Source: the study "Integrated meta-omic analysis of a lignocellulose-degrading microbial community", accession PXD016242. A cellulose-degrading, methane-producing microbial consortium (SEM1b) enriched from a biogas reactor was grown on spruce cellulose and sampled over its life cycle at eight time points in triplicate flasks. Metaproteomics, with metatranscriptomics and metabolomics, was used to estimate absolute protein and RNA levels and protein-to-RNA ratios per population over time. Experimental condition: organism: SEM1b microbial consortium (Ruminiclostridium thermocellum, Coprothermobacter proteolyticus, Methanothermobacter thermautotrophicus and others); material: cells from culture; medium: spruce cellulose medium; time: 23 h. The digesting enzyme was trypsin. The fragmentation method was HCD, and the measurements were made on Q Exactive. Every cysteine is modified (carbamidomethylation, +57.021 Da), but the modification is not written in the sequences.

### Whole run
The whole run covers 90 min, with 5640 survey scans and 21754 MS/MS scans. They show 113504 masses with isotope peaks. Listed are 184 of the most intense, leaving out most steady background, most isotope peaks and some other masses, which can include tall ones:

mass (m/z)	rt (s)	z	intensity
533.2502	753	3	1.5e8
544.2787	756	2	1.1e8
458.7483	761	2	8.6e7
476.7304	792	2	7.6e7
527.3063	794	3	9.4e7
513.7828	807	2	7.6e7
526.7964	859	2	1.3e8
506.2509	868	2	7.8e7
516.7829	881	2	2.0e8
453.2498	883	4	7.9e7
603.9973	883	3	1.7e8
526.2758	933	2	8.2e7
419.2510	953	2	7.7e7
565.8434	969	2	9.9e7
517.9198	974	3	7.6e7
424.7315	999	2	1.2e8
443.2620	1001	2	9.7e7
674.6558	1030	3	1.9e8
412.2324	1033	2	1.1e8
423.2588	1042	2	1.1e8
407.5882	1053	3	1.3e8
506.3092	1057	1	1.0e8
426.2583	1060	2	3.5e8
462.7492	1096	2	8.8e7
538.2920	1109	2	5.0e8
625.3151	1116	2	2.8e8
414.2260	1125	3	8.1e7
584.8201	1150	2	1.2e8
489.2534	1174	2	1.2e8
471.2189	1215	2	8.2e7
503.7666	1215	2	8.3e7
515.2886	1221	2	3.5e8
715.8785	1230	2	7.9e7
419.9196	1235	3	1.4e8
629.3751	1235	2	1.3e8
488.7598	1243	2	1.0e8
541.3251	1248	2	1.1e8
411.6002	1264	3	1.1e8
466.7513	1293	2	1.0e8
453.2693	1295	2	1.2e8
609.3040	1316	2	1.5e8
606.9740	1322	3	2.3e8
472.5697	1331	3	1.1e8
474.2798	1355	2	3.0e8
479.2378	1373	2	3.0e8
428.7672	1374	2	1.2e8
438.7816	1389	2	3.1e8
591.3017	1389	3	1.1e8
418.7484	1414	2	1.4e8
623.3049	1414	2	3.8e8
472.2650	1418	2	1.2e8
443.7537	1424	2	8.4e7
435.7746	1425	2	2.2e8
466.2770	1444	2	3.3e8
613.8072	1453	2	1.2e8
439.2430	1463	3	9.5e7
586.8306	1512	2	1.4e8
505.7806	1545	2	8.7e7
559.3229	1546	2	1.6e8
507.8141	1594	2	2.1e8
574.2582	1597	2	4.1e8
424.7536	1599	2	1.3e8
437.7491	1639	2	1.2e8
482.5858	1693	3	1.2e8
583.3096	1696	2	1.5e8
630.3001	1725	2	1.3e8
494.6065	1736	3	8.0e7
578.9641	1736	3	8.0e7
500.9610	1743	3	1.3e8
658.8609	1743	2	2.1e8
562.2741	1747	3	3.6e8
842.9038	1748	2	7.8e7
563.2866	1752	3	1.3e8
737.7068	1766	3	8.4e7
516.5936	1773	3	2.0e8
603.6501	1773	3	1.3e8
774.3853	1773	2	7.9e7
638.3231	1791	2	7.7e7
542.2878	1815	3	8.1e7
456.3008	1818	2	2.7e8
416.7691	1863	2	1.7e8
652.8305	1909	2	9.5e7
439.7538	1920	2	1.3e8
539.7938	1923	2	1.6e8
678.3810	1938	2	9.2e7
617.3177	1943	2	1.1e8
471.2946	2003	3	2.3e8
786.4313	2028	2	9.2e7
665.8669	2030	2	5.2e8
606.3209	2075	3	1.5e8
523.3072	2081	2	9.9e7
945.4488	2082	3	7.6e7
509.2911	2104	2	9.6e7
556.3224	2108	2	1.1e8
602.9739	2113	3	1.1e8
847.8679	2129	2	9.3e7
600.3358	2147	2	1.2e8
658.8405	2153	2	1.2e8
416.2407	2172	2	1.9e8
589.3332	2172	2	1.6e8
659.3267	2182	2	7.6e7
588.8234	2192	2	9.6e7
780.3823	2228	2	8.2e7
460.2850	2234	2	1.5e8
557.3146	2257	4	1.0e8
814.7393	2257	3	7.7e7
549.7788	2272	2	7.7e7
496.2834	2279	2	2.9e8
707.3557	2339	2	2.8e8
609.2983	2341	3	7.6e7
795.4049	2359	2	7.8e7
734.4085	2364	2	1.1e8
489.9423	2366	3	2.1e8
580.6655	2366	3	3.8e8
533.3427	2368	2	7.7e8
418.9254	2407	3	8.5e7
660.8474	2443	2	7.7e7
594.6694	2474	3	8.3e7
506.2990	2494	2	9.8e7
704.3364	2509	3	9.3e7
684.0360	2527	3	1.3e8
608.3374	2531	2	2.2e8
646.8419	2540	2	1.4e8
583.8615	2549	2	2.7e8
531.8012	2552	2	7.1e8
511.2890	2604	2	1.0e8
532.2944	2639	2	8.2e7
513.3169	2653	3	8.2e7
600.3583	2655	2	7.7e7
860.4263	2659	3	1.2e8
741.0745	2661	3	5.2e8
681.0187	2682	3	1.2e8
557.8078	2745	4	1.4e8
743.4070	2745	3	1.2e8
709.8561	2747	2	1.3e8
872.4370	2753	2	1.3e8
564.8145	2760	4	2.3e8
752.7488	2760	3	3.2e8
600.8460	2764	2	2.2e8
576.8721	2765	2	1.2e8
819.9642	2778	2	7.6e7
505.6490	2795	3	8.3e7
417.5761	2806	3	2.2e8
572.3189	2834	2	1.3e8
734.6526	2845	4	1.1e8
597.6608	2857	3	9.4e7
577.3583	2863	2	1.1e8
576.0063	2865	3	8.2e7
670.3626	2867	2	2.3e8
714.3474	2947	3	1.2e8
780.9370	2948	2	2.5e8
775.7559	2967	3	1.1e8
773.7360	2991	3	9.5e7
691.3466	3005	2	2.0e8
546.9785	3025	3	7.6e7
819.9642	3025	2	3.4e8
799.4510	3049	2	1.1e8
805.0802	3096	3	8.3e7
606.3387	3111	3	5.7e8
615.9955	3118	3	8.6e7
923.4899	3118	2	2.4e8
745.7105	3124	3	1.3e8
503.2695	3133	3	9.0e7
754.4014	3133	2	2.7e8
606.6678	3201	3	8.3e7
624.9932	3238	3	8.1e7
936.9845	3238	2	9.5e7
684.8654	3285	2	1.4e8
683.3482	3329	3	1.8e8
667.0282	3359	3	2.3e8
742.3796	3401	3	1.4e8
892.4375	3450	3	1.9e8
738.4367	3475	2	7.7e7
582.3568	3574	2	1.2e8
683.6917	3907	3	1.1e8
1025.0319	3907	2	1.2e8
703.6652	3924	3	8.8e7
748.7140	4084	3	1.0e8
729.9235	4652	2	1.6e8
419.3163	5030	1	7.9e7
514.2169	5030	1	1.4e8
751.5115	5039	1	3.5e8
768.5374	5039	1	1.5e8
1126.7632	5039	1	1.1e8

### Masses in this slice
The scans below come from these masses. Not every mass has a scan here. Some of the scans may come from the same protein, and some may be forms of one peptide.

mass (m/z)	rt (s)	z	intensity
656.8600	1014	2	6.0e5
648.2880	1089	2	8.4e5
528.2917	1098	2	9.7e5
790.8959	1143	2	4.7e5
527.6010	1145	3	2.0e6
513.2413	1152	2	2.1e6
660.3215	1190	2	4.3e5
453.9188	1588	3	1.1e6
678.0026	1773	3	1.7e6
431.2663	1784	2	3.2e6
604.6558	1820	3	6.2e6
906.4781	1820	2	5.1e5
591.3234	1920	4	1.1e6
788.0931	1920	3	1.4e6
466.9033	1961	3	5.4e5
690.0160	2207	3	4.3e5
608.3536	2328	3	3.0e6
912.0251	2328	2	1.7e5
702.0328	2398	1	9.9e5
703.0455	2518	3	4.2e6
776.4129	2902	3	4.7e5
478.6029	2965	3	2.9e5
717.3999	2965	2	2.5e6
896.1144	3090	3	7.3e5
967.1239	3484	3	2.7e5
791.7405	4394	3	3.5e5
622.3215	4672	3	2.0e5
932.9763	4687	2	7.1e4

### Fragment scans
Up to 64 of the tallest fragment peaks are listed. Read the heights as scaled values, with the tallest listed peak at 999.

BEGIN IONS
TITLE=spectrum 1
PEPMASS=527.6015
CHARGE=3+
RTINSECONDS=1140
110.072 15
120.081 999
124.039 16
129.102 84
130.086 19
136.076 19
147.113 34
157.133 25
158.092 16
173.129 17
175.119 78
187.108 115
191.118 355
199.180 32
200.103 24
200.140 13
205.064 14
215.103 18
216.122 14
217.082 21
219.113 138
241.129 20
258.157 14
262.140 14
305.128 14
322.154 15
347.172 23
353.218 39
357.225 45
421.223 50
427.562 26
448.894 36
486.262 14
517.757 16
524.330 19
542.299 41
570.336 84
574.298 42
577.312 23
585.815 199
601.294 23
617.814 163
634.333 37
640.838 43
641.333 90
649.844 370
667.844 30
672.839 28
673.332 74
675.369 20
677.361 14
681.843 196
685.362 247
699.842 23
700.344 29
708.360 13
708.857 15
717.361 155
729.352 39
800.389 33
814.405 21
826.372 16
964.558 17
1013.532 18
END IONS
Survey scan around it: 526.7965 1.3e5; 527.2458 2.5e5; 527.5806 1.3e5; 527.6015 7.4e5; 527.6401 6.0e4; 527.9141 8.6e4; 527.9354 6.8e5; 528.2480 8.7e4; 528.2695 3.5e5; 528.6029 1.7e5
Labelled peaks: 120.08 = imm(F); 649.84 = y12-CH4SO++; 191.12 = a2+; 685.36 = y7-CH4SO+; 585.82 = y11-CH4SO++; 681.84 = y12++; 617.81 = y11++; 717.36 = y13++; 219.11 = b2+; 570.34 = y6-CH4SO+; 175.12 = y1+; 673.33 = y12-NH3++; 421.22 = y3+; 357.23 = y3-CH4SO+; 574.30 = y10++; 542.30 = y10-CH4SO++; 634.33 = y6+; 672.84 = y12-H2O++; 200.10 = int. AQ; 577.31 = y5+; 347.17 = b3+; 814.41 = y8-CH4SO+; 517.76 = y9++; 158.09 = y1-NH3+; 708.86 = y13-H2O++ isotope; 322.15 = y2+; 305.13 = y2-NH3+; 258.16 = y2-CH4SO+; 708.36 = y13-H2O++
Best candidate: FAQSLREDGGVVM(ox)R
Estimated probability: 99%

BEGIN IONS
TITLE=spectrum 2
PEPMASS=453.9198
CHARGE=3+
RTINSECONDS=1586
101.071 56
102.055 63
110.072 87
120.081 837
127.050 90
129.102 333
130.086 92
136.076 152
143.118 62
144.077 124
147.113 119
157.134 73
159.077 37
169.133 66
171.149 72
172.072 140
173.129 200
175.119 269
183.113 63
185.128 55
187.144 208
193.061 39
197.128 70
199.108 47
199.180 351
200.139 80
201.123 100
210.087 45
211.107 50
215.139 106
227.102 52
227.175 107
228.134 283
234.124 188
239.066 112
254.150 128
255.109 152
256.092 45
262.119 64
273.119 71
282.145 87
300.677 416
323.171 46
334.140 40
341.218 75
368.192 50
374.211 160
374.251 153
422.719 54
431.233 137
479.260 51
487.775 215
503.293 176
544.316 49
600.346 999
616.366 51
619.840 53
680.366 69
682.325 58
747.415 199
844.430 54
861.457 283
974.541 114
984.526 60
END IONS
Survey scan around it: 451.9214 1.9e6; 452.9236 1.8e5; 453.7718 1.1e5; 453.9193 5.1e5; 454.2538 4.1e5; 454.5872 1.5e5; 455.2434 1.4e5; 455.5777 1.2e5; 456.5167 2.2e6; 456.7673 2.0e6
Labelled peaks: nothing assigned
Best candidate: not identified

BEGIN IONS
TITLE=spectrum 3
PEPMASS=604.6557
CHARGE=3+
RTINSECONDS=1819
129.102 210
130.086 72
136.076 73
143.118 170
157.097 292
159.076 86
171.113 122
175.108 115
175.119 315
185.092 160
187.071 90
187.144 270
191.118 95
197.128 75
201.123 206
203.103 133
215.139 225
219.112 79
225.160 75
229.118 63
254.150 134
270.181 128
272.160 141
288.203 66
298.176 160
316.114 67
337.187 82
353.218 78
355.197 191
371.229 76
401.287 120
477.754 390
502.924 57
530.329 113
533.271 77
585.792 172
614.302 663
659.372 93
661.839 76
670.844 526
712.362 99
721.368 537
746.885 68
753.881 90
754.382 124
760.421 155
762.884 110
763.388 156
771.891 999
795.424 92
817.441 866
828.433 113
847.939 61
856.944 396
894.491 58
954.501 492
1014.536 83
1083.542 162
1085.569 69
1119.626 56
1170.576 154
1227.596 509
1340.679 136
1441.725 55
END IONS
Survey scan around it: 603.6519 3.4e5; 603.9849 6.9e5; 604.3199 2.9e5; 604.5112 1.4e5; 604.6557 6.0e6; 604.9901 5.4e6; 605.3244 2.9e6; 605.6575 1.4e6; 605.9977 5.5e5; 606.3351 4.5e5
Labelled peaks: 771.89 = y14++; 817.44 = y7+; 614.30 = y11++; 721.37 = y13++; 670.84 = y12++; 1227.60 = y11+; 954.50 = y8+; 856.94 = y16++; 477.75 = y8++; 175.12 = y1+; 157.10 = b2+; 187.14 = int. IT-CO; 215.14 = int. IT; 129.10 = a2+; 585.79 = y10++; 143.12 = int. GI-CO; 1083.54 = y9+; 185.09 = int. TT-H2O; 763.39 = b15++ isotope; 760.42 = y6+; 1170.58 = y10+; 272.16 = int. GIT; 1340.68 = y12+; 254.15 = int. GIT-H2O; 203.10 = int. TT; 270.18 = b3+; 754.38 = b15-H2O++ isotope; 171.11 = int. GI; 401.29 = y3+; 175.11 = int. TT-CO; 828.43 = y15++; 530.33 = y4+; 762.88 = b15++; 712.36 = y13-H2O++; 659.37 = y5+; 753.88 = b15-H2O++; 159.08 = int. GT; 353.22 = b4-H2O+; 533.27 = y9-H2O++; 371.23 = b4+; 661.84 = y12-H2O++; 197.13 = int. IT-H2O; 288.20 = y2+; 847.94 = y16-H2O++; 1441.73 = y13+
Best candidate: VGITTLGSEHGTEEIIR
Estimated probability: 99%

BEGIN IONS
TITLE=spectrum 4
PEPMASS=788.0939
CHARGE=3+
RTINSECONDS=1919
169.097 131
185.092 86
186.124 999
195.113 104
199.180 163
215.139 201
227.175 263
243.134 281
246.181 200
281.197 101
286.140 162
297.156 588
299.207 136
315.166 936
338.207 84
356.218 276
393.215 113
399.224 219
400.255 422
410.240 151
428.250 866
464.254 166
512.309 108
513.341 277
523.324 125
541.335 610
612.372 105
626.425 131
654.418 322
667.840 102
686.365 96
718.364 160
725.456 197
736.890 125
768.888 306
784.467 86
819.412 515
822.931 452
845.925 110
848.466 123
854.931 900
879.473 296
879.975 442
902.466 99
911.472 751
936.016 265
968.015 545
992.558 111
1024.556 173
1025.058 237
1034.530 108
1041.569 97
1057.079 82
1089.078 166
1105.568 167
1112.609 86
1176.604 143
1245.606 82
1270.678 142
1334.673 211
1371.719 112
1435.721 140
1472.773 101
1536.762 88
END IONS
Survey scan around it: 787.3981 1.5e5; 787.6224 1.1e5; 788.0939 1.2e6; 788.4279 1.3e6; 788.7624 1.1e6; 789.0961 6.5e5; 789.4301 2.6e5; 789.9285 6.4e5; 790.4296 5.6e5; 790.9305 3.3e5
Labelled peaks: 186.12 = b2+; 315.17 = b3+; 854.93 = y17++; 428.25 = b4+; 911.47 = y18++; 541.34 = b5+; 968.02 = y19++; 819.41 = y16++; 822.93 = y17-CH4SO++; 879.98 = y18-CH4SO++ isotope; 400.26 = a4+; 654.42 = b6+; 768.89 = y15++; 879.47 = y18-CH4SO++; 243.13 = int. EI; 513.34 = a5+; 356.22 = int. EIL; 936.02 = y19-CH4SO++; 227.18 = int. IL; 1025.06 = y20++ isotope; 1334.67 = y13+; 215.14 = int. EI-CO; 246.18 = y2+; 725.46 = b7+; 1024.56 = y20++; 1105.57 = y10+; 464.25 = y4+; 1089.08 = y21++; 199.18 = int. IL-CO; 718.36 = y14++; 410.24 = b4-H2O+; 1176.60 = y11+; 1270.68 = y13-CH4SO+; 1435.72 = y14+; 626.43 = a6+; 169.10 = b2-NH3+; 736.89 = y15-CH4SO++; 523.32 = b5-H2O+; 848.47 = y7+; 393.22 = y3+; 1371.72 = y14-CH4SO+; 992.56 = y20-CH4SO++; 845.93 = y17-H2O++; 1034.53 = y9+; 667.84 = y13++; 1472.77 = y15-CH4SO+; 902.47 = y18-H2O++; 1041.57 = y10-CH4SO+; 686.37 = y14-CH4SO++; 1536.76 = y15+; 1112.61 = y11-CH4SO+; 784.47 = y7-CH4SO+; 338.21 = int. EIL-H2O; 1057.08 = y21-CH4SO++
Best candidate: GKEILLATTTGTAAADRVEAM(ox)VK
Estimated probability: 99%

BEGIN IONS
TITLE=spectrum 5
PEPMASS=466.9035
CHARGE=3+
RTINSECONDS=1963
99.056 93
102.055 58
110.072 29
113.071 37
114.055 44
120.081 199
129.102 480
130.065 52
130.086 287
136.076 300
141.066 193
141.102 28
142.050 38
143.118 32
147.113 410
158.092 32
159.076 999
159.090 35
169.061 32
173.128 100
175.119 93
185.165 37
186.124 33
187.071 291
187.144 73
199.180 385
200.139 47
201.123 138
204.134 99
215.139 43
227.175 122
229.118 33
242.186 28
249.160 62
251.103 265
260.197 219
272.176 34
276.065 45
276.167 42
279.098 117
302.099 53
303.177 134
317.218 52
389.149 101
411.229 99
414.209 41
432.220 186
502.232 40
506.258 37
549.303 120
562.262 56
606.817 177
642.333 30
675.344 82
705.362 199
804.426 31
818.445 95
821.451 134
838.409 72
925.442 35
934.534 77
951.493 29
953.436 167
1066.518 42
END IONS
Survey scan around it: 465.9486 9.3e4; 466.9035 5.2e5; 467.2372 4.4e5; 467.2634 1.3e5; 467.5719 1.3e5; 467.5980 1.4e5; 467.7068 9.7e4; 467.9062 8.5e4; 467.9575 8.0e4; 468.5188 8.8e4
Labelled peaks: 159.08 = a2+; 129.10 = y1-H2O+; 147.11 = y1+; 136.08 = imm(Y); 187.07 = b2+; 130.09 = y1-NH3+; 251.10 = int. DY-CO; 260.20 = y2+; 120.08 = imm(F); 606.82 = y9++; 821.45 = y6+; 549.30 = y8++; 279.10 = int. DY; 411.23 = y6++; 934.53 = y7+; 102.06 = imm(E); 562.26 = int. FREE; 302.10 = b3+; 169.06 = b2-H2O+; 804.43 = y6-NH3+; 642.33 = y10++; 242.19 = y2-H2O+
Best candidate: DADYIFREEIK
Estimated probability: 99%

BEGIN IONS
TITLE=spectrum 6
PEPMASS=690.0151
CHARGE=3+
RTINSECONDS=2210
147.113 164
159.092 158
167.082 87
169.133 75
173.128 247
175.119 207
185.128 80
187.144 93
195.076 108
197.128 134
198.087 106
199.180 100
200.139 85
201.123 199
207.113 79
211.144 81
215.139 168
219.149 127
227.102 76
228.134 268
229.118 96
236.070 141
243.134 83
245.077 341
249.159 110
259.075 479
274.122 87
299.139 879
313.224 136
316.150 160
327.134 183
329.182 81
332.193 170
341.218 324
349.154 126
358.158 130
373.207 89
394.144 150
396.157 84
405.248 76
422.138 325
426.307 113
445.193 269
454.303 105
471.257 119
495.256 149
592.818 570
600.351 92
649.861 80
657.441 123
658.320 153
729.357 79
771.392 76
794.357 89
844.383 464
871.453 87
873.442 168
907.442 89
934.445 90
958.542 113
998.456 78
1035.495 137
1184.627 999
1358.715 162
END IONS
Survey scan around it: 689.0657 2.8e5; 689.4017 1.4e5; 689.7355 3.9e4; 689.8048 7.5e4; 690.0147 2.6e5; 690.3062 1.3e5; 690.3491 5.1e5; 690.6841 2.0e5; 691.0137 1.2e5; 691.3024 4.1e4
Labelled peaks: 1184.63 = y10+; 299.14 = a2+; 592.82 = y10++; 445.19 = int. SIDE; 175.12 = y1+; 327.13 = b2+; 316.15 = int. SID; 657.44 = y5+; 471.26 = y8-NH3++; 871.45 = y15++; 396.16 = b3-H2O+; 771.39 = y13++
Best candidate: YYSIDEIPEGEDKQLLR
Estimated probability: 90%

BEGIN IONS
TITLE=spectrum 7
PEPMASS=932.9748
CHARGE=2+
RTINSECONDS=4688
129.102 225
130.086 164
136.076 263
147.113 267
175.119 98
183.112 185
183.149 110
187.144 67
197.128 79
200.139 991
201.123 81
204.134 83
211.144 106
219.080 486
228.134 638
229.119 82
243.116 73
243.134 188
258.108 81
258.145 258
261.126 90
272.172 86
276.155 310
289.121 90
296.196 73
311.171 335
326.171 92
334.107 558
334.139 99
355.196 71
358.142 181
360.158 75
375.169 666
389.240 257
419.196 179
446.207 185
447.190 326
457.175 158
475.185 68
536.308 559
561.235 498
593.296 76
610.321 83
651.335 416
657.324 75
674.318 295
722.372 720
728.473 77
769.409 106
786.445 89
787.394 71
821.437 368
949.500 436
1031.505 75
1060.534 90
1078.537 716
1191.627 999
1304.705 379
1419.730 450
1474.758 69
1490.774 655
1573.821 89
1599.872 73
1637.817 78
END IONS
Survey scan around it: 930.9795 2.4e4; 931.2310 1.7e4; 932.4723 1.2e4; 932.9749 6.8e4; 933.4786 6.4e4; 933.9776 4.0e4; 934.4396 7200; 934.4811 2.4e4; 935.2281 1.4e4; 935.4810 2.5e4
Labelled peaks: 1191.63 = y10+; 200.14 = a2+; 722.37 = y6+; 1078.54 = y9+; 375.17 = b3+; 1490.77 = y13+; 228.13 = b2+; 536.31 = y4+; 334.11 = int. M(ox)AD; 561.24 = b5+; 219.08 = int. M(ox)A; 1419.73 = y12+; 949.50 = y8+; 651.34 = y5+; 1304.71 = y11+; 821.44 = y7+; 311.17 = b3-CH4SO+; 447.19 = int. LM(ox)AD; 276.16 = y2+; 674.32 = b6+; 147.11 = y1+; 258.15 = y2-H2O+; 389.24 = y3+; 129.10 = y1-H2O+; 243.13 = int. LE; 446.21 = b4+; 358.14 = b3-NH3+; 130.09 = y1-NH3+; 334.14 = int. ADF; 261.13 = int. LM(ox); 1060.53 = y9-H2O+; 610.32 = b6-CH4SO+; 229.12 = int. DI; 201.12 = int. DI-CO; 258.11 = int. EQ; 1637.82 = y14+; 787.39 = b7+
Best candidate: NLM(ox)ADILEQVADFLEK
Estimated probability: 99%

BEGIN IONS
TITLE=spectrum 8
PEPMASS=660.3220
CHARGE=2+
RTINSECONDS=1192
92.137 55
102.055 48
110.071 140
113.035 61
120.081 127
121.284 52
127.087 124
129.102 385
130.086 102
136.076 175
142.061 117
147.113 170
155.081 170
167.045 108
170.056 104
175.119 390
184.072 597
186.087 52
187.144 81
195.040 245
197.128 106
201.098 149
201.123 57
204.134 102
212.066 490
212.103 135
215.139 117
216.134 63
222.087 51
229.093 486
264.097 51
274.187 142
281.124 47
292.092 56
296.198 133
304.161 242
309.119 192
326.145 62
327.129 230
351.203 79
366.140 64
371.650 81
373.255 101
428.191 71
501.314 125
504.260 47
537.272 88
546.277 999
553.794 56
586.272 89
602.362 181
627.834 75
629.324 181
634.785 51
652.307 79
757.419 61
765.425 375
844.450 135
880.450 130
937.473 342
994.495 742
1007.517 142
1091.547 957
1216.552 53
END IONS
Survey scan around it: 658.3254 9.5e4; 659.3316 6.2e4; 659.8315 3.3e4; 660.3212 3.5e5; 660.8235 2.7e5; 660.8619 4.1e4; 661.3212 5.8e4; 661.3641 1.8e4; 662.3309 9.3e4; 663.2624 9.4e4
Labelled peaks: nothing assigned
Best candidate: no confident match

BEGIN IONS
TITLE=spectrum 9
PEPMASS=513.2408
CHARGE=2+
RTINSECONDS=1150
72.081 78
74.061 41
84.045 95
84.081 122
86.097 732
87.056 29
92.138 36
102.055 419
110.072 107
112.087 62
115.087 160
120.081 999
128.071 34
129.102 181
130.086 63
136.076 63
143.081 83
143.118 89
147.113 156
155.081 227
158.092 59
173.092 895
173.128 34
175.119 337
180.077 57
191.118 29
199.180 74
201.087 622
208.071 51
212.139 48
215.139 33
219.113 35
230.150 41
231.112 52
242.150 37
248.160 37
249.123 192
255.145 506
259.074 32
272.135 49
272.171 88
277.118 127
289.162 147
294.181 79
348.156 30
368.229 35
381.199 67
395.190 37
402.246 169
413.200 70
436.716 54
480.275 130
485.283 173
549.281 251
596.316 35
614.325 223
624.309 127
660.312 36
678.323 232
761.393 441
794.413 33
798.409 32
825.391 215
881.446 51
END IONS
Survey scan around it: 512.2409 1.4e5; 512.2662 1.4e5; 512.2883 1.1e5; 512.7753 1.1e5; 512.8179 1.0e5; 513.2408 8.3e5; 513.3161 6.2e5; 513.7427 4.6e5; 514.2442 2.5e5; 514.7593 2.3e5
Labelled peaks: 120.08 = imm(F); 173.09 = a2+; 86.10 = imm(L/I); 201.09 = b2+; 761.39 = y6-CH4SO+; 102.06 = imm(E); 175.12 = y1+; 549.28 = y4+; 678.32 = y5+; 614.33 = y5-CH4SO+; 825.39 = y6+; 249.12 = int. EF-CO; 485.28 = y4-CH4SO+; 402.25 = y3+; 289.16 = y2+; 277.12 = int. EF; 84.05 = imm(E-H2O); 413.20 = y6++; 381.20 = y6-CH4SO++; 112.09 = imm(R-NH3); 158.09 = y1-NH3+; 272.14 = y2-NH3+; 660.31 = y5-H2O+; 348.16 = b3+; 87.06 = imm(N)
Best candidate: AEFEM(ox)LNR
Estimated probability: 99%

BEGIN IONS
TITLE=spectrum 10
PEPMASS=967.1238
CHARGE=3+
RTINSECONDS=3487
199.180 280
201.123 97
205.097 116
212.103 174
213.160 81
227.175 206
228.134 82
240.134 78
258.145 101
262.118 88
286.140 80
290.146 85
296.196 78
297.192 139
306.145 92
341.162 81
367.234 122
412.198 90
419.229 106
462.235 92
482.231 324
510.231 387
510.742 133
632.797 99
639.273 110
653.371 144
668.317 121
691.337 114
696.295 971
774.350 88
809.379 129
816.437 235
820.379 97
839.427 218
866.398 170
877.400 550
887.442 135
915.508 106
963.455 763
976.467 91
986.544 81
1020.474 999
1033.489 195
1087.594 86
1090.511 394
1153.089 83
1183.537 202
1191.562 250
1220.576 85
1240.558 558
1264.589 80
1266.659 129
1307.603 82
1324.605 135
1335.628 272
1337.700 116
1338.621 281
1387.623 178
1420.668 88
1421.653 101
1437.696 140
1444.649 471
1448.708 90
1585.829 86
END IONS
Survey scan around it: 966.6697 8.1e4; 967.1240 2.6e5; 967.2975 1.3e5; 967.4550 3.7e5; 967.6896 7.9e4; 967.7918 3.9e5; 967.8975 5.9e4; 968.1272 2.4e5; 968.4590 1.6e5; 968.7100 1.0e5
Labelled peaks: 1020.47 = y10+; 696.30 = y6+; 963.46 = y9+; 1240.56 = y12+; 1444.65 = y14+; 510.23 = y4+; 482.23 = y9++; 199.18 = a2+; 227.18 = b2+; 1183.54 = y11+; 1387.62 = y13+; 212.10 = int. GPG; 866.40 = y8+; 1437.70 = b14-H2O+; 1324.61 = b13-H2O+; 510.74 = y10++; 809.38 = y7+; 367.23 = b4-H2O+; 205.10 = int. GF; 639.27 = y5+; 419.23 = int. LSAF; 258.15 = int. SIG; 201.12 = int. LS; 306.15 = int. SAF; 262.12 = int. GFG; 290.15 = y2+; 228.13 = int. GIG; 296.20 = b3-H2O+; 240.13 = int. SIG-H2O
Best candidate: ILSAFTTGGDYESIGFGYGPGIGEGYDR
Estimated probability: 90%

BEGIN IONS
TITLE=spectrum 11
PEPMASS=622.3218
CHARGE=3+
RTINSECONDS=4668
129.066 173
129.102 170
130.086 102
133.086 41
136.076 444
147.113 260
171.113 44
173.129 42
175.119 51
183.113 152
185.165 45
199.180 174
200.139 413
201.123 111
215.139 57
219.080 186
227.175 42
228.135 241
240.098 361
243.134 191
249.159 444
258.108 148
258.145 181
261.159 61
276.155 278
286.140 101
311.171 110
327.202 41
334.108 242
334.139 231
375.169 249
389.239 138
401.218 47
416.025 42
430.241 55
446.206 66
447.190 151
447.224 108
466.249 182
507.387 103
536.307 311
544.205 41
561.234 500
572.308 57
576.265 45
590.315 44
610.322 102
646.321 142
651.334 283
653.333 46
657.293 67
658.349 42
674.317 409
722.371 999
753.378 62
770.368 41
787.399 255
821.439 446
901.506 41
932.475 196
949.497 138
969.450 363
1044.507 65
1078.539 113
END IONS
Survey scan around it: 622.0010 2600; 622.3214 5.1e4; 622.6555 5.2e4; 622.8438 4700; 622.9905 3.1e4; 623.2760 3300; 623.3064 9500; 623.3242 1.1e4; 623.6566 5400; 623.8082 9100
The same neutral mass as scan 7, in a different charge state and at about the same time. Recurring here: scan 7's y2+, y3+, y4+, y5+, y6+, y7+, y8+ and y9+.
Labelled peaks: 722.37 = y6+; 561.23 = b5+; 821.44 = y7+; 200.14 = a2+; 674.32 = b6+; 240.10 = int. EQ-H2O; 536.31 = y4+; 651.33 = y5+; 276.16 = y2+; 147.11 = y1+; 787.40 = b7+; 375.17 = b3+; 334.11 = int. M(ox)AD; 228.14 = b2+; 334.14 = int. ADF; 932.48 = y8-NH3+; 243.13 = int. LE; 219.08 = int. M(ox)A; 466.25 = y8-H2O++; 258.15 = y2-H2O+; 199.18 = int. IL-CO; 129.10 = y1-H2O+; 447.19 = int. LM(ox)AD; 258.11 = int. EQ; 646.32 = a6+; 389.24 = y3+; 949.50 = y8+; 1078.54 = y9+; 311.17 = b3-CH4SO+; 447.22 = int. ADFL; 610.32 = b6-CH4SO+; 130.09 = y1-NH3+; 286.14 = int. VAD; 657.29 = b6-NH3+; 446.21 = b4+; 1044.51 = b9+; 261.16 = int. FL; 215.14 = int. LE-CO; 171.11 = int. VA; 227.18 = int. IL; 544.21 = b5-NH3+; 770.37 = b7-NH3+
Best candidate: NLM(ox)ADILEQVADFLEK
Estimated probability: 99%

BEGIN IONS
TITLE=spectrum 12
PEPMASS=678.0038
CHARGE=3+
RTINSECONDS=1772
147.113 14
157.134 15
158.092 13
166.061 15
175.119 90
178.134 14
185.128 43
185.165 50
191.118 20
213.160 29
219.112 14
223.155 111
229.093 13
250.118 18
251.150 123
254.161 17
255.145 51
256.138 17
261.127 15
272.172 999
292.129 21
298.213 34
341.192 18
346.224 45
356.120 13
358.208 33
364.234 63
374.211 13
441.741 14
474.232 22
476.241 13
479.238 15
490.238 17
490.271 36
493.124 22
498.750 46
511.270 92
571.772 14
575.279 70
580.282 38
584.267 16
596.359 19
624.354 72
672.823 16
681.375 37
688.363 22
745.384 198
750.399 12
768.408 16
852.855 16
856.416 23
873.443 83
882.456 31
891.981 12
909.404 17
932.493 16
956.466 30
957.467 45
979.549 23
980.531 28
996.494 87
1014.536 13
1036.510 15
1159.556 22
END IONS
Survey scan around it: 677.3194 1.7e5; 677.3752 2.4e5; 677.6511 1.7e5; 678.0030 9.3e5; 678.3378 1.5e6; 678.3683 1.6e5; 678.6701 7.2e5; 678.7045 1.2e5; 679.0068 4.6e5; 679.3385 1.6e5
Labelled peaks: nothing assigned
Best candidate: none found

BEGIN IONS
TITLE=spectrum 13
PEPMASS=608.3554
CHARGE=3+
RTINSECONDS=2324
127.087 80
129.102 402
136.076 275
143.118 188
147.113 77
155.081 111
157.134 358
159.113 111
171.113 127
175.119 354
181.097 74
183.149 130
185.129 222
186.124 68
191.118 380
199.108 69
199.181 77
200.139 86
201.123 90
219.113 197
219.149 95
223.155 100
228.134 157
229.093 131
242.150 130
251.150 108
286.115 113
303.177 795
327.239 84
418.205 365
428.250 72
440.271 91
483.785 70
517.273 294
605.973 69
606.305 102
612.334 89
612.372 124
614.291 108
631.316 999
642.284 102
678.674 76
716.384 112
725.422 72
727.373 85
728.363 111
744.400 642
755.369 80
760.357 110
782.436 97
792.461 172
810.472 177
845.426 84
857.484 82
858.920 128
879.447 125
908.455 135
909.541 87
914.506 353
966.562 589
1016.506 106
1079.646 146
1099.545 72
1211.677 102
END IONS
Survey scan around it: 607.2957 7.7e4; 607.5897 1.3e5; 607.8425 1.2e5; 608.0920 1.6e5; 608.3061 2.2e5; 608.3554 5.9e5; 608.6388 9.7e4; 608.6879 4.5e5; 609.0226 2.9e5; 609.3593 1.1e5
Labelled peaks: 631.32 = y6+; 303.18 = y3+; 744.40 = y7+; 966.56 = b10+; 418.21 = y4+; 157.13 = a2+; 175.12 = y1+; 914.51 = y9+; 517.27 = y5+; 185.13 = b2+; 143.12 = int. LG-CO; 810.47 = b8+; 792.46 = b8-H2O+; 228.13 = int. LN; 1079.65 = b11+; 242.15 = b3+; 171.11 = int. LG; 612.37 = b6+; 614.29 = y6-NH3+; 1211.68 = y12+; 201.12 = int. TV; 909.54 = b9+; 200.14 = int. LN-CO; 727.37 = y7-NH3+; 857.48 = y8+; 181.10 = int. PT-H2O; 428.25 = int. GIKE; 483.79 = b10++; 199.11 = int. PT
Best candidate: ALGIKEPTVGILNVDGAR
Estimated probability: 99%

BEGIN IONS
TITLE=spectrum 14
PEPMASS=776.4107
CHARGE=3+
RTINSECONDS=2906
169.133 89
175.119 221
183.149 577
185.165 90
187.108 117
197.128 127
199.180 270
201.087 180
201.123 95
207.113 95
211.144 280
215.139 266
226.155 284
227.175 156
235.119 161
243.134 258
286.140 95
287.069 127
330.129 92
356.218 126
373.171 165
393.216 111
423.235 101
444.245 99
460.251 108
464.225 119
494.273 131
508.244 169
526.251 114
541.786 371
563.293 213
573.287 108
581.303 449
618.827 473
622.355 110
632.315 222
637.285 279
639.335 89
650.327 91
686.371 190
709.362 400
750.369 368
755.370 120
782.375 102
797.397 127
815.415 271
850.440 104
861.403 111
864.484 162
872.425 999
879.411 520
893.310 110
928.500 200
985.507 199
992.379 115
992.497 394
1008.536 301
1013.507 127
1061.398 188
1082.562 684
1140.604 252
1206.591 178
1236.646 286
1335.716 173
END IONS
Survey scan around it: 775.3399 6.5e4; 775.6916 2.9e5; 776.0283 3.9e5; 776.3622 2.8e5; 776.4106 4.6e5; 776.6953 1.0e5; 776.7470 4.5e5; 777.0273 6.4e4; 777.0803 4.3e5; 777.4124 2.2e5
Labelled peaks: 879.41 = y7+; 618.83 = b12++; 992.50 = y8+; 750.37 = y6+; 1008.54 = b10+; 1236.65 = b12+; 226.16 = b2+; 637.29 = y5+; 815.42 = y7-CH4SO+; 928.50 = y8-CH4SO+; 686.37 = y6-CH4SO+; 1206.59 = y10+; 1335.72 = b13+; 508.24 = y4+; 373.17 = int. SGID; 864.48 = b8+; 356.22 = int. LEL; 526.25 = int. PVAEE; 861.40 = y7-H2O+; 393.22 = y3+; 622.36 = b6+; 573.29 = y5-CH4SO+; 444.25 = y4-CH4SO+; 286.14 = int. GID; 330.13 = int. AEE; 639.34 = int. PVAEEI
Best candidate: PKPVAEEISGIDVLELEDM(ox)VK
Estimated probability: 99%

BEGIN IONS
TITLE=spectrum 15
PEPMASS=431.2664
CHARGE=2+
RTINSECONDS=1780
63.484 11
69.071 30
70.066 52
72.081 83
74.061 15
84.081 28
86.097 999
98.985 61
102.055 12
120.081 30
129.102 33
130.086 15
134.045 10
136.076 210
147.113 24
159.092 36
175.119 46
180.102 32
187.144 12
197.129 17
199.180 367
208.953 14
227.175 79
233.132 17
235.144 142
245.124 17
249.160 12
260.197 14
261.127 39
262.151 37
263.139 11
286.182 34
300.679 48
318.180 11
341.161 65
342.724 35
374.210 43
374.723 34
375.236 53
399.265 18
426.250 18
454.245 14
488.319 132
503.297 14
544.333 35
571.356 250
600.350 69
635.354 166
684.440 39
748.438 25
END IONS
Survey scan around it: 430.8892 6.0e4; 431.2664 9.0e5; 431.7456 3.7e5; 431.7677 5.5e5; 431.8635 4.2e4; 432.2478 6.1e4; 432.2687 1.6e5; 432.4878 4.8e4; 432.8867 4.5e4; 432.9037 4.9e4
Labelled peaks: 86.10 = imm(L/I); 199.18 = a2+; 571.36 = y5-CH4SO+; 635.35 = y5+; 488.32 = y4+; 227.18 = b2+; 375.24 = y3+; 175.12 = y1+; 374.21 = b3+; 684.44 = y6-CH4SO+; 261.13 = int. IM(ox); 262.15 = y2+; 342.72 = y6-CH4SO++; 374.72 = y6++; 286.18 = y5-CH4SO++; 748.44 = y6+; 399.27 = p-CH4SO++; 233.13 = int. IM(ox)-CO; 245.12 = y2-NH3+; 318.18 = y5++
Best candidate: IIM(ox)ILSR
Estimated probability: 99%

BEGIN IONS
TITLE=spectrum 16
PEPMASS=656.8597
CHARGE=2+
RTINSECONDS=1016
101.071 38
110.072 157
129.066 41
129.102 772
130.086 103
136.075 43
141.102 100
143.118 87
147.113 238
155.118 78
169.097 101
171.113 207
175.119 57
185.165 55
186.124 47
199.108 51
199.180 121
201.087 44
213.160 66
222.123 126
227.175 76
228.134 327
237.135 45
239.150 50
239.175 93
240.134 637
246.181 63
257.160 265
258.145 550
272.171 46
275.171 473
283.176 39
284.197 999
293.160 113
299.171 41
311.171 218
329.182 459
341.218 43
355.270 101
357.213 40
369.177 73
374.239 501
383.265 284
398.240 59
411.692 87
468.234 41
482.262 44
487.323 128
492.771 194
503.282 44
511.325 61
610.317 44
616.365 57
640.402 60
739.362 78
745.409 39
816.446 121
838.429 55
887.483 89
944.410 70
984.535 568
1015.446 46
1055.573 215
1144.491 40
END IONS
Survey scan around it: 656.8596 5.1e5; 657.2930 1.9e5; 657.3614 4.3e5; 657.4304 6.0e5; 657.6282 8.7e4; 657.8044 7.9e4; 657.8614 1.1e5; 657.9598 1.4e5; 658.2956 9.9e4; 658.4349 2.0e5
Labelled peaks: 129.10 = y1-H2O+; 240.13 = b2-H2O+; 984.54 = y9+; 258.15 = b2+; 329.18 = b3+; 147.11 = y1+; 311.17 = b3-H2O+; 1055.57 = y10+; 492.77 = y9++; 816.45 = y7+; 130.09 = y1-NH3+; 887.48 = y8+; 369.18 = int. PAAE; 246.18 = y2+; 616.37 = y5+; 503.28 = y4+; 610.32 = int. PAAELQ; 482.26 = int. PAAEL; 357.21 = y3-H2O+; 745.41 = y6+; 101.07 = imm(Q)
Best candidate: EKAPAAELQEVK
Estimated probability: 99%

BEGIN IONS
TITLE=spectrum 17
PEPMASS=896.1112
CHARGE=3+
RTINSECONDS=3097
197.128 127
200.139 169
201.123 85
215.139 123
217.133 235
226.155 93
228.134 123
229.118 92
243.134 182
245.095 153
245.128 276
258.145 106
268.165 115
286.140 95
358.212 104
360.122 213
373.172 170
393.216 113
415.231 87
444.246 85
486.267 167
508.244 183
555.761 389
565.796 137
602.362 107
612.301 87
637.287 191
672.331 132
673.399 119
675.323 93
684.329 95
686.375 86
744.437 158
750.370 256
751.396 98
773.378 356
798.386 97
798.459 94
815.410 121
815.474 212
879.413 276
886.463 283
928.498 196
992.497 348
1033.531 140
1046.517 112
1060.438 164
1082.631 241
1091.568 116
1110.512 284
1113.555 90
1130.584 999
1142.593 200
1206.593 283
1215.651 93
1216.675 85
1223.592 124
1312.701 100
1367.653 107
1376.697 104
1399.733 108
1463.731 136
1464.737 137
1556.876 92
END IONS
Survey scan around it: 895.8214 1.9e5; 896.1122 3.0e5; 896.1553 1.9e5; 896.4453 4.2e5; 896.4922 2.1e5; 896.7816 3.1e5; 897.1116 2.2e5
Against scan 14, the neutral mass is about 359.10 Da heavier. The peaks in common include scan 14's y3+, y4+, y5+, y6+, y7+, y8+ and y10+. Shifted by that mass, divided by the ion's charge: that scan's b8+ to 1223.59 (b11+ here), b10+ to 1367.65 (b13+ here), b12++ to 798.39 (b15++ here).
Labelled peaks: 555.76 = b10++; 992.50 = y8+; 1110.51 = b10+; 1206.59 = y10+; 879.41 = y7+; 750.37 = y6+; 360.12 = b3+; 1142.59 = y10-CH4SO+; 928.50 = y8-CH4SO+; 637.29 = y5+; 508.24 = y4+; 373.17 = int. SGID; 245.10 = b2+; 1464.74 = y13+ isotope; 1463.73 = y13+; 1223.59 = b11+; 815.41 = y7-CH4SO+; 1091.57 = y9+; 268.17 = int. PVA; 393.22 = y3+; 1046.52 = b10-CH4SO+; 1399.73 = y13-CH4SO+; 1367.65 = b13+; 258.15 = int. ISG; 1376.70 = y12+; 1312.70 = y12-CH4SO+; 798.39 = b15++; 286.14 = int. GID; 684.33 = b13++; 675.32 = b13-H2O++; 612.30 = b11++; 686.38 = y6-CH4SO+; 444.25 = y4-CH4SO+
Best candidate: M(ox)PDPKPVAEEISGIDVLELEDM(ox)VK
Estimated probability: 99%

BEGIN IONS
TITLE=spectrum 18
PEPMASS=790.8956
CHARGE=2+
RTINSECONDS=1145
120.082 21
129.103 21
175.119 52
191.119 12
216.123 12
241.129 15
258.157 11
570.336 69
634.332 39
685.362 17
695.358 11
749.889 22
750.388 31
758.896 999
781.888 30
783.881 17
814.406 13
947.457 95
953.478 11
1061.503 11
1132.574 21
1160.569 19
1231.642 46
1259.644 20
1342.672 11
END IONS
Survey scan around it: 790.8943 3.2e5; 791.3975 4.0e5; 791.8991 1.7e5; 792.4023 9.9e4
Labelled peaks: 758.90 = p-CH4SO++; 947.46 = b8+; 570.34 = y6-CH4SO+; 175.12 = y1+; 1231.64 = a12+; 634.33 = y6+; 781.89 = p-H2O++; 1132.57 = a11+; 120.08 = imm(F); 1259.64 = b12+; 1160.57 = b11+; 685.36 = y7-CH4SO+; 814.41 = y8-CH4SO+; 191.12 = a2+; 1061.50 = b10+; 258.16 = y2-CH4SO+; 1342.67 = b13-CH4SO+
Best candidate: FAQSLREDGGVVM(ox)R
Estimated probability: 90%

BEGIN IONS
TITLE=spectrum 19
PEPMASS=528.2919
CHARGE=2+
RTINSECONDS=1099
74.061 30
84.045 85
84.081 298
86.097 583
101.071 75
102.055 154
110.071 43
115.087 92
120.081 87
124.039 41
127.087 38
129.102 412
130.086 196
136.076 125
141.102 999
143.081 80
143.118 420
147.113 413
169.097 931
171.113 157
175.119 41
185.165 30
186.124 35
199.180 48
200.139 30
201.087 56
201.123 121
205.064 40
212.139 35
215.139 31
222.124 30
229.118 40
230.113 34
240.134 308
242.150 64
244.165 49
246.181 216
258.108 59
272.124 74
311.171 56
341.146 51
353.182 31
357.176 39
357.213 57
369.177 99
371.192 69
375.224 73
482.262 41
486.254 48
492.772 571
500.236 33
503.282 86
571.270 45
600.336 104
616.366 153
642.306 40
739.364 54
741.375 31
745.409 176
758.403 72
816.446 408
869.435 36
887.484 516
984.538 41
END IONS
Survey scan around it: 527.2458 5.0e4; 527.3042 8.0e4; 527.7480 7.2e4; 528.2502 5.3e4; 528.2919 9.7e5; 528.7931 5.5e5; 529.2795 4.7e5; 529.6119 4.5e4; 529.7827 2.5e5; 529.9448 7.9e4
Against scan 16, the neutral mass is about 257.14 Da lighter. Recurring here: scan 16's y2+, y4+, y5+, y6+, y7+, y8+, y9+ and y9++.
Labelled peaks: 141.10 = a2+; 169.10 = b2+; 86.10 = imm(L/I); 492.77 = y9++; 887.48 = y8+; 147.11 = y1+; 129.10 = y1-H2O+; 816.45 = y7+; 240.13 = b3+; 84.08 = imm(K-NH3); 246.18 = y2+; 130.09 = y1-NH3+; 745.41 = y6+; 102.06 = imm(E); 616.37 = y5+; 201.12 = int. EV-CO; 369.18 = int. PAAE; 115.09 = int. AA-CO; 503.28 = y4+; 84.05 = imm(E-H2O); 143.08 = int. AA; 101.07 = imm(Q); 272.12 = int. AAE; 375.22 = y3+; 371.19 = int. ELQ; 242.15 = int. LQ; 258.11 = int. QE; 357.21 = y3-H2O+; 201.09 = int. AE; 311.17 = b4+; 486.25 = y4-NH3+; 984.54 = y9+; 482.26 = int. PAAEL; 229.12 = int. EV; 357.18 = int. QEV; 212.14 = a3+; 230.11 = int. QE-CO; 500.24 = int. ELQE; 353.18 = int. ELQ-H2O; 222.12 = b3-H2O+
Best candidate: APAAELQEVK
Estimated probability: 99%

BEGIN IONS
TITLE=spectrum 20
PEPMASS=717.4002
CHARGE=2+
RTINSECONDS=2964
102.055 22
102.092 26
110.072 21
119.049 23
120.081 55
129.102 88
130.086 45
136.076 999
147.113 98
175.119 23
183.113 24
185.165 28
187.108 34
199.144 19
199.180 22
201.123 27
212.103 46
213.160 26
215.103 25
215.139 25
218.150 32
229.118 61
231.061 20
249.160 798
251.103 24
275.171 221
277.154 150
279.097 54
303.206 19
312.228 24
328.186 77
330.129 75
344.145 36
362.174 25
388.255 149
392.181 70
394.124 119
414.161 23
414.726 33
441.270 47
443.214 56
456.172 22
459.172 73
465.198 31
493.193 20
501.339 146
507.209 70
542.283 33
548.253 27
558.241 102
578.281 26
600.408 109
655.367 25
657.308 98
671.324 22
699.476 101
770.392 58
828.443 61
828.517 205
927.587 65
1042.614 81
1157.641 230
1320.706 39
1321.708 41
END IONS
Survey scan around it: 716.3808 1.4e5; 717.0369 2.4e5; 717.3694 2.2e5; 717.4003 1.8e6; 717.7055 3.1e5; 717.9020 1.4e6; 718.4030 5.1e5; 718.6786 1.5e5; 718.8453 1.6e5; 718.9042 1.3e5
Labelled peaks: 136.08 = imm(Y); 249.16 = a2+; 1157.64 = y11+; 275.17 = y3+; 828.52 = y8+; 277.15 = b2+; 388.26 = y4+; 501.34 = y5+; 394.12 = int. YDD; 600.41 = y6+; 699.48 = y7+; 147.11 = y1+; 129.10 = y1-H2O+; 1042.61 = y10+; 328.19 = int. VEV; 330.13 = int. DDV; 459.17 = int. DDVE; 392.18 = b3+; 507.21 = b4+; 927.59 = y9+; 229.12 = int. VE; 443.21 = int. DVEV; 279.10 = int. YD; 441.27 = int. EVVL; 130.09 = y1-NH3+; 1321.71 = y12+ isotope; 1320.71 = y12+; 344.15 = int. DVE; 187.11 = int. DV-CO; 218.15 = y2+; 185.17 = int. VL-CO; 201.12 = y2-NH3+; 213.16 = int. VL; 215.10 = int. DV; 251.10 = int. YD-CO; 312.23 = int. VVL; 102.06 = imm(E); 231.06 = int. DD; 493.19 = int. YDDV; 199.14 = int. VV
Best candidate: LYDDVEVVLIGAK
Estimated probability: 99%

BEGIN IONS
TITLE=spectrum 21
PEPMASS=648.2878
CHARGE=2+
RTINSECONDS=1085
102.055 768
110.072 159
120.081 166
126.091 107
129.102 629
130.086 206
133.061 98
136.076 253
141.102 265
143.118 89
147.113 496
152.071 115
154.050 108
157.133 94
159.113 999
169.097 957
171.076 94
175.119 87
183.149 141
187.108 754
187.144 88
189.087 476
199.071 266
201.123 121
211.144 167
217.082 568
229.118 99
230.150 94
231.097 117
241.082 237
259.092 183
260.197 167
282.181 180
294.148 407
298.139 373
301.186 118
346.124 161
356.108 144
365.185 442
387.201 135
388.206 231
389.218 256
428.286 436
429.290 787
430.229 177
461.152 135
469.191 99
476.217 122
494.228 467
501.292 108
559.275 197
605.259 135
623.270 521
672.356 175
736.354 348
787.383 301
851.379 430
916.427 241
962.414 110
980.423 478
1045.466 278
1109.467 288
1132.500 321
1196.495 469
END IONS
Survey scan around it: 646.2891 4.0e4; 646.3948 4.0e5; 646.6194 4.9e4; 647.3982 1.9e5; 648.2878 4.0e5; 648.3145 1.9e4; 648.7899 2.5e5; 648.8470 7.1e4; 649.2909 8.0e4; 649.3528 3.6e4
Labelled peaks: 159.11 = a2+; 169.10 = b2-H2O+; 102.06 = imm(E); 187.11 = b2+; 129.10 = y1-H2O+; 217.08 = int. SE; 623.27 = y5+; 147.11 = y1+; 980.42 = y8+; 189.09 = int. SE-CO; 1196.50 = y10+; 494.23 = y4+; 365.19 = y3+; 851.38 = y7+; 294.15 = y2+; 298.14 = b3-H2O+; 736.35 = y6+; 1132.50 = y10-CH4SO+; 787.38 = y7-CH4SO+; 1109.47 = y9+; 1045.47 = y9-CH4SO+; 199.07 = int. SE-H2O; 916.43 = y8-CH4SO+; 241.08 = int. EE-H2O; 130.09 = y1-NH3+; 559.28 = y5-CH4SO+; 259.09 = int. EE; 430.23 = y4-CH4SO+; 672.36 = y6-CH4SO+; 346.12 = int. SEE; 461.15 = int. SEED; 605.26 = y5-H2O+; 476.22 = y4-H2O+; 201.12 = int. DL-CO; 301.19 = y3-CH4SO+; 231.10 = int. EE-CO; 962.41 = y8-H2O+; 229.12 = int. DL; 230.15 = y2-CH4SO+
Best candidate: VSEEDLEEAM(ox)K
Estimated probability: 99%

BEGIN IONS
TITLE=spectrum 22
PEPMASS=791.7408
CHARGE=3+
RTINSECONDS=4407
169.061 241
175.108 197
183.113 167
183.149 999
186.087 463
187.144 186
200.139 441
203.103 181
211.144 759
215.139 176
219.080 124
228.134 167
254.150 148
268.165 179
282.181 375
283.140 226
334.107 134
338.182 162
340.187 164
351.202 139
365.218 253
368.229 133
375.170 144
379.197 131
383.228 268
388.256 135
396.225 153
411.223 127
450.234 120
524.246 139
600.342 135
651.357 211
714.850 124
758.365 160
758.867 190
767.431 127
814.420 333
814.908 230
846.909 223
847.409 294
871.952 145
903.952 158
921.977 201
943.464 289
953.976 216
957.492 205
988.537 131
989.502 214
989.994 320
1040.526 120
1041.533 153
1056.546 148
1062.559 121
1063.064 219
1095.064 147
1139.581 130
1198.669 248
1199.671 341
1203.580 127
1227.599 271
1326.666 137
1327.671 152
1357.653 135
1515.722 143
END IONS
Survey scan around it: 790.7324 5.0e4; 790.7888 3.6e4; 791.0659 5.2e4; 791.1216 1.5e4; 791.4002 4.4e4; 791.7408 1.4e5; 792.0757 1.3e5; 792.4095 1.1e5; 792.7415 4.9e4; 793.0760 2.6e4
Labelled peaks: 200.14 = a2+; 989.99 = y17-NH3++; 943.46 = b17-H2O++; 1227.60 = y10+; 953.98 = y16-H2O++; 989.50 = y17-H2O++; 228.13 = b2+; 338.18 = y2+; 1041.53 = y8+; 1327.67 = y11+ isotope; 375.17 = b3+; 524.25 = y4+; 1326.67 = y11+
Best candidate: NLM(ox)ADILEQVADFLEKGEYR picked at isotope +3
Estimated probability: 65%

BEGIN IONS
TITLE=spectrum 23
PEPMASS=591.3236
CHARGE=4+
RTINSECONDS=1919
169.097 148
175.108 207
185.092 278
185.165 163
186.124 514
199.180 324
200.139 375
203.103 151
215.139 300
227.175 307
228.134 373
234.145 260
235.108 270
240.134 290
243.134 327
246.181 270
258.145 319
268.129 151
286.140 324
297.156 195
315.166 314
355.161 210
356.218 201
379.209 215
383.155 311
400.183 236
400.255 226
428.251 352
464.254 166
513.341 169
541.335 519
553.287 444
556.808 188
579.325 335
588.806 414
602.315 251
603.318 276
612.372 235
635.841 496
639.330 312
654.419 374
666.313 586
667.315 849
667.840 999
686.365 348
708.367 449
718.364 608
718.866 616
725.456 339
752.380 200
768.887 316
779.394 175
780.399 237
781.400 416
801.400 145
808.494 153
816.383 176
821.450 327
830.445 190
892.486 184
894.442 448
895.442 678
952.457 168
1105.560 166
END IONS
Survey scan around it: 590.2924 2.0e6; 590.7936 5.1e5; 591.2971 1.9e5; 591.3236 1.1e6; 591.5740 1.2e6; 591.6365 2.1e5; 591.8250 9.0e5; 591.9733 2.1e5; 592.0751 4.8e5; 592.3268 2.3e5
Same neutral mass as scan 4, at another charge and at about the same time. Recurring here: scan 4's b6+, b7+, y2+, y4+, y10+, y13++, y14++ and y15++.
Labelled peaks: 667.84 = y13++; 718.87 = y14++ isotope; 718.36 = y14++; 541.34 = b5+; 186.12 = b2+; 635.84 = y13-CH4SO++; 553.29 = y10++; 588.81 = y11++; 654.42 = b6+; 428.25 = b4+; 686.37 = y14-CH4SO++; 725.46 = b7+; 768.89 = y15++; 315.17 = b3+; 639.33 = y12++; 246.18 = y2+; 400.26 = a4+; 356.22 = int. EIL; 556.81 = y11-CH4SO++; 513.34 = a5+; 464.25 = y4+; 1105.56 = y10+; 808.49 = b8-H2O+; 169.10 = b2-NH3+
Best candidate: GKEILLATTTGTAAADRVEAM(ox)VK
Estimated probability: 99%

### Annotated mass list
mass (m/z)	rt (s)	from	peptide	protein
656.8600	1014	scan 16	EKAPAAELQEVK	plsX1
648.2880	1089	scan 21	VSEEDLEEAM(ox)K	plsX1
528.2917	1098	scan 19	APAAELQEVK	plsX1
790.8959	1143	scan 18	FAQSLREDGGVVM(ox)R	plsX1
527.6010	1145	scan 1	FAQSLREDGGVVM(ox)R	plsX1
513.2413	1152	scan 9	AEFEM(ox)LNR	plsX1
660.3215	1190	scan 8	no label	-
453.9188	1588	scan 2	no label	-
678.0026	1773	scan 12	no label	-
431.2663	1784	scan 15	IIM(ox)ILSR	plsX1
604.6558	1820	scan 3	VGITTLGSEHGTEEIIR	plsX1
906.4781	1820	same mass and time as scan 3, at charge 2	VGITTLGSEHGTEEIIR	plsX1
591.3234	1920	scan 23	GKEILLATTTGTAAADRVEAM(ox)VK	plsX1
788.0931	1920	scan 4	GKEILLATTTGTAAADRVEAM(ox)VK	plsX1
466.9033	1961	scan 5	DADYIFREEIK	guaA
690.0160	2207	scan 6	YYSIDEIPEGEDKQLLR	ctpA
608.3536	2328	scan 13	ALGIKEPTVGILNVDGAR	plsX1
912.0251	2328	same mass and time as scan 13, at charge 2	ALGIKEPTVGILNVDGAR	plsX1
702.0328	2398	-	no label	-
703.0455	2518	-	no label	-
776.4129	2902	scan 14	PKPVAEEISGIDVLELEDM(ox)VK	plsX1
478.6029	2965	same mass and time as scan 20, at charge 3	LYDDVEVVLIGAK	plsX1
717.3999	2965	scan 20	LYDDVEVVLIGAK	plsX1
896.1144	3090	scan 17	M(ox)PDPKPVAEEISGIDVLELEDM(ox)VK	plsX1
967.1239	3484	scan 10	ILSAFTTGGDYESIGFGYGPGIGEGYDR	plsX1
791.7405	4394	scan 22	NLM(ox)ADILEQVADFLEKGEYR picked at isotope +3 (uncertain)	plsX1, if the peptide is right
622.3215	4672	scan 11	NLM(ox)ADILEQVADFLEK	plsX1
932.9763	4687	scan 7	NLM(ox)ADILEQVADFLEK	plsX1

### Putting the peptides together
- Scans 1, 3, 4, 7, 9, 10, 11, 13, 14, 15, 16, 17, 18, 19, 20, 21 and 23: 14 peptides of Fatty acid/phospholipid synthesis protein PlsX (plsX1, B5Y749, Coprothermobacter proteolyticus). These scans cover residues 4-19, 28-44, 52-64, 119-141, 152-169, 187-200, 225-259, 287-294, 305-340 and 362-372 of its 379 residues. Scan 22 may belong here too.